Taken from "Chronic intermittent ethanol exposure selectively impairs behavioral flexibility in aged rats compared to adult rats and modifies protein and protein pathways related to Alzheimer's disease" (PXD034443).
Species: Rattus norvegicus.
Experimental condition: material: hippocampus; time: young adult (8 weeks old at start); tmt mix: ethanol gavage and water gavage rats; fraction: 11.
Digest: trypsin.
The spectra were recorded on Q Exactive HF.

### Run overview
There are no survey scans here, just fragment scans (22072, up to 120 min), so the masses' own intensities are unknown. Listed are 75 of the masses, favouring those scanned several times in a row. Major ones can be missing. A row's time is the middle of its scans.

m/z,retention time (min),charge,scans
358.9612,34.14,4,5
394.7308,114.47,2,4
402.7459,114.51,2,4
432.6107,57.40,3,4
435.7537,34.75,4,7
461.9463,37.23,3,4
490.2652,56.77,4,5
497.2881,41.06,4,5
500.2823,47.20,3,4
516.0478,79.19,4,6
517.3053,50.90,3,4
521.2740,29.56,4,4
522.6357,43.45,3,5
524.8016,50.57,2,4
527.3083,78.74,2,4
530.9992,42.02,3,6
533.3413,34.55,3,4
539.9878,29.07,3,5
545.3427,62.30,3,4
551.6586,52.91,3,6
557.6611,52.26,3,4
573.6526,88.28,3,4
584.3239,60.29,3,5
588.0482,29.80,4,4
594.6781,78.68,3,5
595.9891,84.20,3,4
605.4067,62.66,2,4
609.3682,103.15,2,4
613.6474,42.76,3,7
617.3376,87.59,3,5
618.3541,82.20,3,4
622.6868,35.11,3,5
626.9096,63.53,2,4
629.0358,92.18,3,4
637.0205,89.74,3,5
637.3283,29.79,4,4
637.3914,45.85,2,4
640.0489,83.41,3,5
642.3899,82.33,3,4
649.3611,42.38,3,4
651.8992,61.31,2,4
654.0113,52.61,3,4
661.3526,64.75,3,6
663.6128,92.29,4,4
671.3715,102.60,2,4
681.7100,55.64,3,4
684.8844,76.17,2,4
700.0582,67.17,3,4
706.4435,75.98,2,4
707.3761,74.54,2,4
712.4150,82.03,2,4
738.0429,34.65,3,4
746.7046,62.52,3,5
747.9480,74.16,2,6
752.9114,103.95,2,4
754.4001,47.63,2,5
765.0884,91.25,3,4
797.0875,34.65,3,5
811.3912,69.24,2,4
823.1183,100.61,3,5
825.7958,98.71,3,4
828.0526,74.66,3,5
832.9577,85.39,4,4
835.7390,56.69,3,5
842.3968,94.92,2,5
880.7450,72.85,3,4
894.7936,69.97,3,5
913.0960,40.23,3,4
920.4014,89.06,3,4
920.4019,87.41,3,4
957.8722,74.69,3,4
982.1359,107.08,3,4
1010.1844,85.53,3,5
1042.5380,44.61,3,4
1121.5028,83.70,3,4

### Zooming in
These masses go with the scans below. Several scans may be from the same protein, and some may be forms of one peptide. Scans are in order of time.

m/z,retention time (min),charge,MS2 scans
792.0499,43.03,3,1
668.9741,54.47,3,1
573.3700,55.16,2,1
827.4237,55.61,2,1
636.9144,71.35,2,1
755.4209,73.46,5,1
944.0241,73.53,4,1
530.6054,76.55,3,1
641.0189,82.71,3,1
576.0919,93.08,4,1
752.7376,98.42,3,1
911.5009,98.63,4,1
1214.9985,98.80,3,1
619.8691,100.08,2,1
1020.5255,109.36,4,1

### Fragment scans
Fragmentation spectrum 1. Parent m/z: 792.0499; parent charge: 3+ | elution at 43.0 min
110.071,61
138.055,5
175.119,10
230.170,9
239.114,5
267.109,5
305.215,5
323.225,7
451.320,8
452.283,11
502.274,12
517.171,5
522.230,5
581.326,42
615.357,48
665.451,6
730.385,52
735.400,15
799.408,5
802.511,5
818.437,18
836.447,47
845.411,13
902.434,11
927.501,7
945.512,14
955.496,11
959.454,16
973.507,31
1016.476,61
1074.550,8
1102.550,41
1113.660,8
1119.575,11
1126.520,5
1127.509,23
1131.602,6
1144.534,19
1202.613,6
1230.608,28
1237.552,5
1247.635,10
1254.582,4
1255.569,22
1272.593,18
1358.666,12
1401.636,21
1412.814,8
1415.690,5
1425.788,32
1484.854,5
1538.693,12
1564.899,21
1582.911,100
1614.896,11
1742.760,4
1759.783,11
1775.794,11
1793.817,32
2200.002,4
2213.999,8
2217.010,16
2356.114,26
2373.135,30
Likeliest peptide: [+304.2071]-FEPGTHEQQGGGN[+0.9840]DIGGVNR
Estimated confidence: 0.99
From: Transmembrane protein 132B (Tmem132b, A0A0G2K3D9)
Explained peaks: imm(H) = 110.071; y1 = 175.119; internal TH = 239.114; internal HE = 267.109; intact tag = 305.215; b1 = 452.283; y5 = 502.274; internal PGTHE = 522.230; b2 = 581.326; y6 = 615.357; y7 = 730.385; b4 = 735.400; b5-18 = 818.437; b5 = 836.447; y8 = 845.411; y9 = 902.434; a6 = 945.512; b6-18 = 955.496; y10 = 959.454; b6 = 973.507; y11 = 1016.476; a7 = 1074.550; b7 = 1102.550; y12-18 = 1126.520; y12-17 = 1127.509; y12 = 1144.534; a8 = 1202.613; b8 = 1230.608; y13-18 = 1254.582; y13-17 = 1255.569; y13 = 1272.593; b9 = 1358.666; y14 = 1401.636; b10 = 1415.690; y15 = 1538.693; b14-17 = 1742.760; b14 = 1759.783; y18-18 = 1775.794; y18 = 1793.817

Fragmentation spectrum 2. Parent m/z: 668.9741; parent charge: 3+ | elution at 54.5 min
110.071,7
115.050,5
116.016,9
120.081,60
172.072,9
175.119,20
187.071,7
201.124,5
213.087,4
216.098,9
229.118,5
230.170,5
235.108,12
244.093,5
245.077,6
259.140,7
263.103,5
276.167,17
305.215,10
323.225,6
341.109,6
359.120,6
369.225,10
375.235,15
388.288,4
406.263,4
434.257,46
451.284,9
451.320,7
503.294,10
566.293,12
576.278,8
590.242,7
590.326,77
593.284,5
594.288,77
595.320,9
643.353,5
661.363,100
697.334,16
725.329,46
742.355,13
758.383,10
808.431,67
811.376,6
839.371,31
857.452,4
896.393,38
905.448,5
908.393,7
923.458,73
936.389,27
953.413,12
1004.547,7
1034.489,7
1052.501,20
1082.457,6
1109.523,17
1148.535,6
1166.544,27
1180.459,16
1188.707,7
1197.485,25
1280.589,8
Likeliest peptide: [+304.2071]-EC[+57.0215]MNGGEDFASQVTR
Estimated confidence: 0.99
From: RCG46046 (Astn1, A6ID38)
Explained peaks: internal GG = 115.050; imm(F) = 120.081; internal NG = 172.072; y1 = 175.119; internal GE = 187.071; internal VT = 201.124; internal SQ = 216.098; internal DF-28 = 235.108; internal GGE = 244.093; internal ED = 245.077; y2-17 = 259.140; internal DF = 263.103; y2 = 276.167; intact tag = 305.215; internal GGED = 359.120; y3 = 375.235; a1 = 406.263; b1 = 434.257; y4 = 503.294; a2 = 566.293; b2-18 = 576.278; y5 = 590.326; b2 = 594.288; y6-18 = 643.353; y6 = 661.363; a3 = 697.334; b3 = 725.329; y7 = 808.431; a4 = 811.376; b4 = 839.371; b5 = 896.393; y8-18 = 905.448; y8 = 923.458; b6-17 = 936.389; b6 = 953.413; y9-18 = 1034.489; y9 = 1052.501; b7 = 1082.457; y10 = 1109.523; y11-18 = 1148.535; y11 = 1166.544; b8-17 = 1180.459; b8 = 1197.485; y12 = 1280.589

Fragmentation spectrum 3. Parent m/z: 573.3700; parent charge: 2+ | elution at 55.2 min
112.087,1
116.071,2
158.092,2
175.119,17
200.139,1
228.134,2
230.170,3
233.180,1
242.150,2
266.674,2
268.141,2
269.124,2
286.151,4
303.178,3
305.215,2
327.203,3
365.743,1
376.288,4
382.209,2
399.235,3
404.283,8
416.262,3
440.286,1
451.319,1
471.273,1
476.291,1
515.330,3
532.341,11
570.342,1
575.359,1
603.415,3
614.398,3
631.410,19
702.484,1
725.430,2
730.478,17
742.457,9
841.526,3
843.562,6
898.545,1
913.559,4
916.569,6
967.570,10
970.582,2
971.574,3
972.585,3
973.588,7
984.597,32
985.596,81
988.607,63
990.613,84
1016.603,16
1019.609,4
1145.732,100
Likeliest peptide: [+304.2071]-VQVVLQR
Estimated confidence: 0.99
From: Capping protein regulator and myosin 1 linker 2 (Carmil2, A0A8I6AF10)
Explained peaks: imm(R-17) = 112.087; y1-17 = 158.092; y1 = 175.119; y2-17 = 286.151; y2 = 303.178; intact tag = 305.215; internal QVV = 327.203; a1 = 376.288; y3-17 = 399.235; b1 = 404.283; y3 = 416.262; internal QVVL = 440.286; y4 = 515.330; b2 = 532.341; a3 = 603.415; y5 = 614.398; b3 = 631.410; a4 = 702.484; y6-17 = 725.430; b4 = 730.478; y6 = 742.457; b5 = 843.562; parent = 1145.732

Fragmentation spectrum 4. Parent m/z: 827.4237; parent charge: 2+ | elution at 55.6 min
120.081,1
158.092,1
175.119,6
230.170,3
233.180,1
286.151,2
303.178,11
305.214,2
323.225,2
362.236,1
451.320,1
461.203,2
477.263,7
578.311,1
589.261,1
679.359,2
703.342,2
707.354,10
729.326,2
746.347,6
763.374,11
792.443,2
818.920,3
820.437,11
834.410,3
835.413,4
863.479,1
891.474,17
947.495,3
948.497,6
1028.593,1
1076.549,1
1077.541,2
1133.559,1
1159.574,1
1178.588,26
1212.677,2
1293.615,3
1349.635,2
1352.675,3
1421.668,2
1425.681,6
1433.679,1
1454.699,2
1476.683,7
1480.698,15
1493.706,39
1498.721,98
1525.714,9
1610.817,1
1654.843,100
Likeliest peptide: [+304.2071]-GDTELAPSFEQR
Estimated confidence: 0.99
From: Capping protein regulator and myosin 1 linker 2 (Carmil2, A0A8I6AF10)
Explained peaks: imm(F) = 120.081; y1-17 = 158.092; y1 = 175.119; y2-17 = 286.151; y2 = 303.178; intact tag = 305.214; b1 = 362.236; internal PSFE = 461.203; b2 = 477.263; b3 = 578.311; internal PSFEQ = 589.261; a4 = 679.359; b4 = 707.354; y6-17 = 746.347; y6 = 763.374; a5 = 792.443; b5 = 820.437; y7 = 834.410; a6 = 863.479; b6 = 891.474; y8 = 947.495; y10-18 = 1159.574

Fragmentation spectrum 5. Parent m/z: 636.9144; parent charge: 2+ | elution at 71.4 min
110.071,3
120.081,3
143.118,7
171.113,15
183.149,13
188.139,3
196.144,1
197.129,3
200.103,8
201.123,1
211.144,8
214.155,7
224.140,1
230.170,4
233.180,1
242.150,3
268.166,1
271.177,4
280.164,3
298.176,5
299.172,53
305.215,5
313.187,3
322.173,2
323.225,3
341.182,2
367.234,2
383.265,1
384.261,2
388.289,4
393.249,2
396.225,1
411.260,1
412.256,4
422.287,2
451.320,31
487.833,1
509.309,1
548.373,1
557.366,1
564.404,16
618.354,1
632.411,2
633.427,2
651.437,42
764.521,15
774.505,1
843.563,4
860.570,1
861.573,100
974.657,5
Likeliest peptide: VAQLPLSLK[+304.2071]
Estimated confidence: 0.99
From: Neuronal pentraxin receptor (Nptxr, O35764)
Explained peaks: a2 = 143.118; b2 = 171.113; internal LP-28 = 183.149; internal AQ = 200.103; internal LS = 201.123; internal LP = 211.144; internal QL-28 = 214.155; internal QL = 242.150; a3 = 271.177; internal PLS-18 = 280.164; internal PLS = 298.176; b3 = 299.172; intact tag = 305.215; internal AQL = 313.187; a4 = 384.261; internal LPLS = 411.260; b4 = 412.256; y5-18(2+) = 422.287; y1 = 451.320; y6(2+) = 487.833; b5 = 509.309; y2 = 564.404; y3-18 = 633.427; y3 = 651.437; y4 = 764.521; y5-18 = 843.563; y5 = 861.573; y6 = 974.657

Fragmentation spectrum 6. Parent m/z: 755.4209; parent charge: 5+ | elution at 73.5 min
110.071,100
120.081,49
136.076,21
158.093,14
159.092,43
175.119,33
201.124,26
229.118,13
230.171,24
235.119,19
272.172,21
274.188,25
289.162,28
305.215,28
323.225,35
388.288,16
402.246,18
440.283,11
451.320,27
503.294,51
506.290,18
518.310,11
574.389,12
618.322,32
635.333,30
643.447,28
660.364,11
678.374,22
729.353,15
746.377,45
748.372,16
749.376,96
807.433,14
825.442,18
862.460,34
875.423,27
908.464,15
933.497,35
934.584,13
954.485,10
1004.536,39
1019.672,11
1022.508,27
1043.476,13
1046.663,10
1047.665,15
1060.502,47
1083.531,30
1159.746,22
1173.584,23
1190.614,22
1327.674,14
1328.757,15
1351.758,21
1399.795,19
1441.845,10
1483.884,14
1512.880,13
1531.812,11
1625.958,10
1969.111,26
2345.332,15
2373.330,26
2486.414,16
Likeliest peptide: [+304.2071]-GSGENLAAWHPIK[+304.2071]PHGILILGQEQDTLGGR
Estimated confidence: 0.99
From: Neuronal pentraxin receptor (Nptxr, O35764)
Explained peaks: imm(H) = 110.071; y1-17 = 158.093; imm(W) = 159.092; y1 = 175.119; internal HP = 235.119; y3 = 289.162; intact tag = 305.215; y4 = 402.246; y5 = 503.294; b3 = 506.290; internal PHGIL = 518.310; y6 = 618.322; b4 = 635.333; internal PIK[+304.2071] = 643.447; y7-17 = 729.353; y7 = 746.377; b5 = 749.376; b6 = 862.460; y8 = 875.423; b7 = 933.497; internal PIK[+304.2071]PHG = 934.584; b8 = 1004.536; y10-17 = 1043.476; y10 = 1060.502; y11 = 1173.584; b9 = 1190.614; b10 = 1327.674

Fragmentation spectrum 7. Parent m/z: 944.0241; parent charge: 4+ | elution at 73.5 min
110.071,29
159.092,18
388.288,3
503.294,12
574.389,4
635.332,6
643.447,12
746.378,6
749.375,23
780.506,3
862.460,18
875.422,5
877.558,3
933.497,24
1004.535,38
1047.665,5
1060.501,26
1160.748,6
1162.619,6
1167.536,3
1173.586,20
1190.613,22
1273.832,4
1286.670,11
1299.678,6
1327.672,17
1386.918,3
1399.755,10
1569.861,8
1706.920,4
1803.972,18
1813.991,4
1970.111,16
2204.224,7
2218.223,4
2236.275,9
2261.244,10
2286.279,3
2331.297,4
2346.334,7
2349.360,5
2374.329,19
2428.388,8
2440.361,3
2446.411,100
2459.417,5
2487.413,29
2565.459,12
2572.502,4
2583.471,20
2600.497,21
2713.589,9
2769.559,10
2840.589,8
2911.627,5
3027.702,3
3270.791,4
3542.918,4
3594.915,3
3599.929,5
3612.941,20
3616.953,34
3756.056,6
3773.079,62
Same neutral mass as scan 6, in a different charge state and at about the same time. The peaks in common include that scan's b8, b9, b10, y5, y7, y8, y10 and y11.
Likeliest peptide: [+304.2071]-GSGENLAAWHPIK[+304.2071]PHGILILGQEQDTLGGR
Estimated confidence: 0.99
From: Neuronal pentraxin receptor (Nptxr, O35764)
Explained peaks: imm(H) = 110.071; imm(W) = 159.092; y5 = 503.294; b4 = 635.332; internal PIK[+304.2071] = 643.447; y7 = 746.378; b5 = 749.375; internal HPIK[+304.2071] = 780.506; b6 = 862.460; y8 = 875.422; internal PIK[+304.2071]PH = 877.558; b7 = 933.497; b8 = 1004.535; y10 = 1060.501; a9 = 1162.619; y11 = 1173.586; b9 = 1190.613; y12 = 1286.670; a10 = 1299.678; b10 = 1327.672; y13 = 1399.755; y15 = 1569.861; y16 = 1706.920; y17 = 1803.972; b13 = 1970.111; b15 = 2204.224; y18 = 2236.275; b16 = 2261.244; a17 = 2346.334; y19 = 2349.360; b17 = 2374.329; y20-18 = 2428.388; y20 = 2446.411; a18 = 2459.417; b18 = 2487.413; y21-18 = 2565.459; a19 = 2572.502; y21 = 2583.471; b19 = 2600.497; b20 = 2713.589; y22 = 2769.559; y23 = 2840.589; y24 = 2911.627; b23 = 3027.702; b25 = 3270.791; parent = 3773.079

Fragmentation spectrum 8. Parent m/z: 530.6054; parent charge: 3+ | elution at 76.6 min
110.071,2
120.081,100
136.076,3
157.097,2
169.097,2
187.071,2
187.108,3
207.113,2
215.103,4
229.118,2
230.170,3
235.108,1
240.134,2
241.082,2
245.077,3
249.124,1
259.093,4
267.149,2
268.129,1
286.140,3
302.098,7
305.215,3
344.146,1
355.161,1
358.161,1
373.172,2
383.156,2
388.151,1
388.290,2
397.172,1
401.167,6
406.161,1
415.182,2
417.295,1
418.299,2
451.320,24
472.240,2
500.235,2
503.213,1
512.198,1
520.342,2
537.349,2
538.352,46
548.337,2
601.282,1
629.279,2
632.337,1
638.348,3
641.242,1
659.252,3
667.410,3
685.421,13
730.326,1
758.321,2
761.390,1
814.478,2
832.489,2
Likeliest peptide: VDEGVEEFFSK[+304.2071]
Estimated confidence: 0.99
From: Capping protein regulator and myosin 1 linker 2 (Carmil2, A0A8I6AF10)
Explained peaks: imm(F) = 120.081; internal GV = 157.097; internal EG = 187.071; a2 = 187.108; internal FS-28 = 207.113; b2 = 215.103; internal VE = 229.118; internal FS = 235.108; internal EE-18 = 241.082; internal DE = 245.077; internal EE = 259.093; internal EGV-18 = 268.129; internal EGV = 286.140; internal DEG = 302.098; intact tag = 305.215; b3 = 344.146; internal VEE = 358.161; a4 = 373.172; b4-18 = 383.156; internal EEF-18 = 388.151; b4 = 401.167; internal EEF = 406.161; internal EGVE = 415.182; y1 = 451.320; a5 = 472.240; b5 = 500.235; y2-18 = 520.342; y2 = 538.352; a6 = 601.282; b6 = 629.279; y3-18 = 667.410; y3 = 685.421; a7 = 730.326; b7 = 758.321; y4-18 = 814.478; y4 = 832.489

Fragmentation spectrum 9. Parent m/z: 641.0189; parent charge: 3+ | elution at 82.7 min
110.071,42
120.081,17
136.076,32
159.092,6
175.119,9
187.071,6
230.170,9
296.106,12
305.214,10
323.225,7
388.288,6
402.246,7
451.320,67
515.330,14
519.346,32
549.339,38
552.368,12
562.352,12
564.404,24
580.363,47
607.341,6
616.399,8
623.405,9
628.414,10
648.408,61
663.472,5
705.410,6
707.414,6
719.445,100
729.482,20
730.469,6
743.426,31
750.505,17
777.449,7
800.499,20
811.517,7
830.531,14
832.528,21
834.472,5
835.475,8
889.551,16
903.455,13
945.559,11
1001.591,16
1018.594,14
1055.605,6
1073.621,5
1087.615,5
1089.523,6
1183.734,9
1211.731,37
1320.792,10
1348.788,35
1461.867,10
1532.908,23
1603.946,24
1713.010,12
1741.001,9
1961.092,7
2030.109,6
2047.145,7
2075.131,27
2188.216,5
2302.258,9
Likeliest peptide: [+304.2071]-MLVALGEC[+57.0215]YEK[+304.2071]
Estimated confidence: 0.99
From: Cell division cycle 23 (Cdc23, A0A8I6AB31)
Explained peaks: imm(Y) = 136.076; internal GE = 187.071; intact tag = 305.214; y1 = 451.320; b2 = 549.339; y2-18 = 562.352; y2 = 580.363; b3 = 648.408; b4 = 719.445; y3 = 743.426; b5 = 832.528; b6 = 889.551; y4 = 903.455; b7 = 1018.594; y6 = 1089.523

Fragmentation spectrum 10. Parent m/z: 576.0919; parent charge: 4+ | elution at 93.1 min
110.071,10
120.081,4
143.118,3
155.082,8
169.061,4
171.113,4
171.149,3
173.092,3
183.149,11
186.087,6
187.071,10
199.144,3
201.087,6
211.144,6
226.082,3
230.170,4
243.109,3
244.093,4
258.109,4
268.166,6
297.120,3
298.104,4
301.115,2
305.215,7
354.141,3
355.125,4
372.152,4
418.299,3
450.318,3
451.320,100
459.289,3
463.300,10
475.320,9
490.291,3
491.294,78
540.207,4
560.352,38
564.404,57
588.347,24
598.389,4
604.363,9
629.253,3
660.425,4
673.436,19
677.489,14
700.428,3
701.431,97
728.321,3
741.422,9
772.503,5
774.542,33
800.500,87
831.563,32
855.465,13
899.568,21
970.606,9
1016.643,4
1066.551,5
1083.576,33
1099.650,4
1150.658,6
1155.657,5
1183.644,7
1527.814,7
Likeliest peptide: [+304.2071]-WPIVVAEGEGQGPLIK[+304.2071]
Estimated confidence: 0.99
From: Transmembrane protein 132B (Tmem132b, A0A0G2K3D9)
Explained peaks: internal VA-28 = 143.118; internal GP = 155.082; internal EG-18 = 169.061; internal VA = 171.113; internal VV-28 = 171.149; internal AE-28 = 173.092; internal PI-28 = 183.149; internal GQ = 186.087; internal EG = 187.071; internal VV = 199.144; internal AE = 201.087; internal PI = 211.144; internal GEG-18 = 226.082; internal GQG = 243.109; internal GEG = 244.093; internal AEG = 258.109; internal GPL = 268.166; intact tag = 305.215; internal GEGQ = 372.152; y1 = 451.320; a1 = 463.300; b1 = 491.294; a2 = 560.352; y2 = 564.404; b2 = 588.347; a3 = 673.436; y3 = 677.489; b3 = 701.431; a4 = 772.503; y4 = 774.542; b4 = 800.500; y5 = 831.563; b5 = 899.568; b6 = 970.606; y7 = 1016.643; b7 = 1099.650; b12 = 1527.814

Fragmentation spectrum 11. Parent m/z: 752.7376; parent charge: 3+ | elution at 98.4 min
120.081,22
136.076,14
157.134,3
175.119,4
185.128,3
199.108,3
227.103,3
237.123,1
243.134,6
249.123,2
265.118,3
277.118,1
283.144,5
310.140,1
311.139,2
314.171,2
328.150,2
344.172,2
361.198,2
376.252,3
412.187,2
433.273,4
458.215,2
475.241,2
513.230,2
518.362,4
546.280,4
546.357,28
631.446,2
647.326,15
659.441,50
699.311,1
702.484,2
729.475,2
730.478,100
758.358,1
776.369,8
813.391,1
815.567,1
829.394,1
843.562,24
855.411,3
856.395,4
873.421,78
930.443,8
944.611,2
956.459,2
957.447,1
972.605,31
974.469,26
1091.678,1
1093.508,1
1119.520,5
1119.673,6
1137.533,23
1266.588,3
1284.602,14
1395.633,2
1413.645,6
Likeliest peptide: [+304.2071]-AGLLALEFYTPETANWR
Estimated confidence: 0.99
From: Dipeptidyl peptidase 3 (Dpp3, O55096)
Explained peaks: imm(F) = 120.081; imm(Y) = 136.076; internal LA-28 = 157.134; y1 = 175.119; internal LA = 185.128; internal TP = 199.108; internal PE = 227.103; internal YT-28 = 237.123; internal LE = 243.134; internal EF-28 = 249.123; internal YT = 265.118; internal EF = 277.118; internal FY-28 = 283.144; internal TPE-18 = 310.140; internal FY = 311.139; internal ALE = 314.171; internal TPE = 328.150; y2-17 = 344.172; y2 = 361.198; b1 = 376.252; internal FYT = 412.187; b2 = 433.273; y3-17 = 458.215; y3 = 475.241; internal PETAN = 513.230; a3 = 518.362; y4 = 546.280; b3 = 546.357; a4 = 631.446; y5 = 647.326; b4 = 659.441; internal PETANW = 699.311; a5 = 702.484; b5 = 730.478; y6-18 = 758.358; y6 = 776.369; a6 = 815.567; b6 = 843.562; y7-18 = 855.411; y7-17 = 856.395; y7 = 873.421; a7 = 944.611; y8-18 = 956.459; y8-17 = 957.447; b7 = 972.605; y8 = 974.469; a8 = 1091.678; y9-18 = 1119.520; b8 = 1119.673; y9 = 1137.533; y10-18 = 1266.588; y10 = 1284.602; y11-18 = 1395.633; y11 = 1413.645

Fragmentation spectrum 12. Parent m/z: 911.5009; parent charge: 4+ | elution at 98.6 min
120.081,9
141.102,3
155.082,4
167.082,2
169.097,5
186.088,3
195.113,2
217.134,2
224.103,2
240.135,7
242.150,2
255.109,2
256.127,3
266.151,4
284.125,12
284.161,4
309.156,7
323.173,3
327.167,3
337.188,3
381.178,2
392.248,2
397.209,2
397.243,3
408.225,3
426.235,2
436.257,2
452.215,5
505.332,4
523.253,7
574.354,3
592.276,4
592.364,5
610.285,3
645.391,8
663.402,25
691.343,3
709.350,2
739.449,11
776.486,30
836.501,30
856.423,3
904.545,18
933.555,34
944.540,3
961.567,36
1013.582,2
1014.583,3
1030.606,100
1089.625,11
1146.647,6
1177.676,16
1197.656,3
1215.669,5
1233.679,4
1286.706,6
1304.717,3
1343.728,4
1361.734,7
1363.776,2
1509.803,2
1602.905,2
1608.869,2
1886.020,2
Likeliest peptide: [+304.2071]-SLSALQGAGGSAGPSVLPGEPAASVFPPPPGPLLSR
Estimated confidence: 0.99
From: Neuronal pentraxin receptor (Nptxr, O35764)
Explained peaks: imm(F) = 120.081; internal PA-28 = 141.102; internal GP = 155.082; internal PA = 169.097; internal QG = 186.088; internal PP = 195.113; internal PAA = 240.135; internal LQ = 242.150; internal PSV-18 = 266.151; internal PGE = 284.125; internal PSV = 284.161; internal PAAS = 327.167; internal PGEP = 381.178; b1 = 392.248; internal LPGE = 397.209; internal PSVL = 397.243; internal PAASV = 426.235; internal PGEPA = 452.215; b2 = 505.332; internal PGEPAA = 523.253; b3-18 = 574.354; b3 = 592.364; b4-18 = 645.391; b4 = 663.402; y7 = 739.449; b5 = 776.486; y8 = 836.501; b6 = 904.545; y9 = 933.555; b7-17 = 944.540; b7 = 961.567; y10-17 = 1013.582; y10-17 13C = 1014.583; y10 = 1030.606; b9 = 1089.625; b10 = 1146.647; y11 = 1177.676; b11-18 = 1215.669; b11 = 1233.679; b12-18 = 1286.706; b12 = 1304.717; b13-18 = 1343.728; b13 = 1361.734; y13 = 1363.776; y16 = 1602.905; y19 = 1886.020

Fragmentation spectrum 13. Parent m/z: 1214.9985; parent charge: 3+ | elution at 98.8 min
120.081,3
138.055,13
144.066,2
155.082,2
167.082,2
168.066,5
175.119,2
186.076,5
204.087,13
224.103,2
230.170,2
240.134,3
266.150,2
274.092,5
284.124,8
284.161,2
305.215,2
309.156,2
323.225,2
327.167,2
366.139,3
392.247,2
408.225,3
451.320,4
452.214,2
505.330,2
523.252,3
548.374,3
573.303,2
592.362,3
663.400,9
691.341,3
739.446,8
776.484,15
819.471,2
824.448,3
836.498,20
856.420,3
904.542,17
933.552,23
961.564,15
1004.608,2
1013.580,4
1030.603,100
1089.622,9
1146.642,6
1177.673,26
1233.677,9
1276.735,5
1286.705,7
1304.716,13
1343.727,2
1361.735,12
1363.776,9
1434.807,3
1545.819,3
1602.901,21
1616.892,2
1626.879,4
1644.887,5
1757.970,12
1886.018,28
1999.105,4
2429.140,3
The same neutral mass as scan 12, in a different charge state and at about the same time. Recurring here: scan 12's y7, y8, y9, y10, y11, y13, y16 and y19.
Likeliest peptide: [+304.2071]-SLSALQGAGGSAGPSVLPGEPAASVFPPPPGPLLSR
Estimated confidence: 0.99
From: Neuronal pentraxin receptor (Nptxr, O35764)
Explained peaks: imm(F) = 120.081; internal GP = 155.082; y1 = 175.119; internal PAA = 240.134; internal PSV-18 = 266.150; internal PGE = 284.124; internal PSV = 284.161; intact tag = 305.215; internal PAAS = 327.167; b1 = 392.247; internal PGEPA = 452.214; b2 = 505.330; internal PGEPAA = 523.252; internal PAASVF = 573.303; b3 = 592.362; b4 = 663.400; y7 = 739.446; b5 = 776.484; y8-17 = 819.471; y8 = 836.498; b6 = 904.542; y9 = 933.552; b7 = 961.564; y10-17 = 1013.580; y10 = 1030.603; b9 = 1089.622; b10 = 1146.642; y11 = 1177.673; b11 = 1233.677; y12 = 1276.735; b12-18 = 1286.705; b12 = 1304.716; b13-18 = 1343.727; b13 = 1361.735; y13 = 1363.776; y14 = 1434.807; b15 = 1545.819; y16 = 1602.901; a16 = 1616.892; b16-18 = 1626.879; b16 = 1644.887; b17 = 1757.970; y19 = 1886.018; y20 = 1999.105

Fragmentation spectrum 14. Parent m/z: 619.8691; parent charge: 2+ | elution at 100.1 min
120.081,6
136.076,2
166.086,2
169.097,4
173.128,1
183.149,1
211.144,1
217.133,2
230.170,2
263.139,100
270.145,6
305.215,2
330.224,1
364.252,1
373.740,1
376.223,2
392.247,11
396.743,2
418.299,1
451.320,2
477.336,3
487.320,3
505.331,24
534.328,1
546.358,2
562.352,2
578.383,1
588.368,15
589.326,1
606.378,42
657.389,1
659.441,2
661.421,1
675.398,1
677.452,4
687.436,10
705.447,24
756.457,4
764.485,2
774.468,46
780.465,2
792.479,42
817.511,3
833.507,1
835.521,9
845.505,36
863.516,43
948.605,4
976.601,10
Likeliest peptide: [+304.2071]-SITVSALPF
Estimated confidence: 0.99
From: RCG46046 (Astn1, A6ID38)
Explained peaks: imm(F) = 120.081; y1 = 166.086; internal LP-28 = 183.149; internal LP = 211.144; y2 = 263.139; intact tag = 305.215; a1 = 364.252; y3 = 376.223; b1 = 392.247; a2 = 477.336; b2-18 = 487.320; b2 = 505.331; a3 = 578.383; b3-18 = 588.368; b3 = 606.378; a4 = 677.452; b4-18 = 687.436; b4 = 705.447; a5 = 764.485; b5-18 = 774.468; b5 = 792.479; a6 = 835.521; b6-18 = 845.505; b6 = 863.516; a7 = 948.605; b7 = 976.601

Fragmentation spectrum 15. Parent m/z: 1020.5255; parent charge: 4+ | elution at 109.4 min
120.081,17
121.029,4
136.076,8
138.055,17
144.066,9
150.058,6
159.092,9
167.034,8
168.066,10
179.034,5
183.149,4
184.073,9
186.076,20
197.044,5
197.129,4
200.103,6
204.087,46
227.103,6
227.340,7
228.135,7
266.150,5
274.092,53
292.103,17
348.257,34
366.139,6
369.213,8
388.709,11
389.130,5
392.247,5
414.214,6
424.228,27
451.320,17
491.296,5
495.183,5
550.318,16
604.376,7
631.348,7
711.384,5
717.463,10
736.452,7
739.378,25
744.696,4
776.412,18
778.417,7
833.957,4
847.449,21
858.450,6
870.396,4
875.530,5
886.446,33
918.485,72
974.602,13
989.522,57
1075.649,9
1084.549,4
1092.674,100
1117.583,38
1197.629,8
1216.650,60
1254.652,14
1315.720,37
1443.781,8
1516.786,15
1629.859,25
Likeliest peptide: [+304.2071]-GSTPEAAAQVVQWVSFADSDIVPPASTWVFPTLGIM
Estimated confidence: 0.90
From: Elongation factor 1-gamma (Eef1g, Q68FR6)
Explained peaks: imm(F) = 120.081; y1 = 150.058; imm(W) = 159.092; internal PPA = 266.150; internal PTLG = 369.213; internal ADSD = 389.130; internal VQW = 414.214; b3 = 550.318; y6 = 631.348; b5 = 776.412; y7 = 778.417; b6 = 847.449; b7 = 918.485; b8 = 989.522; b9 = 1117.583; b10 = 1216.650; b11 = 1315.720; b12 = 1443.781; y14 = 1516.786; b13 = 1629.859

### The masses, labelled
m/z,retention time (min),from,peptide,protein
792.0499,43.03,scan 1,[+304.2071]-FEPGTHEQQGGGN[+0.9840]DIGGVNR,Tmem132b
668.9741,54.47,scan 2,[+304.2071]-EC[+57.0215]MNGGEDFASQVTR,Astn1
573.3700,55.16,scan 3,[+304.2071]-VQVVLQR,Carmil2
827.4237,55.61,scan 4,[+304.2071]-GDTELAPSFEQR,Carmil2
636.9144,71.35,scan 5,VAQLPLSLK[+304.2071],Nptxr
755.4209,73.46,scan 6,[+304.2071]-GSGENLAAWHPIK[+304.2071]PHGILILGQEQDTLGGR,Nptxr
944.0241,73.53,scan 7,[+304.2071]-GSGENLAAWHPIK[+304.2071]PHGILILGQEQDTLGGR,Nptxr
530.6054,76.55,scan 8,VDEGVEEFFSK[+304.2071],Carmil2
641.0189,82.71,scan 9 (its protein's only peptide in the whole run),[+304.2071]-MLVALGEC[+57.0215]YEK[+304.2071],Cdc23 (rests on one peptide)
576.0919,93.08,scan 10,[+304.2071]-WPIVVAEGEGQGPLIK[+304.2071],Tmem132b
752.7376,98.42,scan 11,[+304.2071]-AGLLALEFYTPETANWR,Dpp3
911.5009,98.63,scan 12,[+304.2071]-SLSALQGAGGSAGPSVLPGEPAASVFPPPPGPLLSR,Nptxr
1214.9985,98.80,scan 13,[+304.2071]-SLSALQGAGGSAGPSVLPGEPAASVFPPPPGPLLSR,Nptxr
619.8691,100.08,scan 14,[+304.2071]-SITVSALPF,Astn1
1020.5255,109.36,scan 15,[+304.2071]-GSTPEAAAQVVQWVSFADSDIVPPASTWVFPTLGIM,Eef1g

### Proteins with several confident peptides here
- Scans 1 and 10: 2 peptides of Transmembrane protein 132B (Tmem132b, A0A0G2K3D9). These scans cover residues 748-763 and 792-811 of its 1078 residues.
- Scans 2 and 14: 2 peptides of RCG46046 (Astn1, A6ID38). These scans cover residues 39-47 and 256-270 of its 1302 residues.
- Scans 3, 4 and 8: 3 peptides of Capping protein regulator and myosin 1 linker 2 (Carmil2, A0A8I6AF10). These scans cover residues 1016-1026 and 1161-1179 of its 1395 residues.
- Scans 5, 6, 7, 12 and 13: 3 peptides of Neuronal pentraxin receptor (Nptxr, O35764). These scans cover residues 57-92, 361-369 and 397-426 of its 494 residues.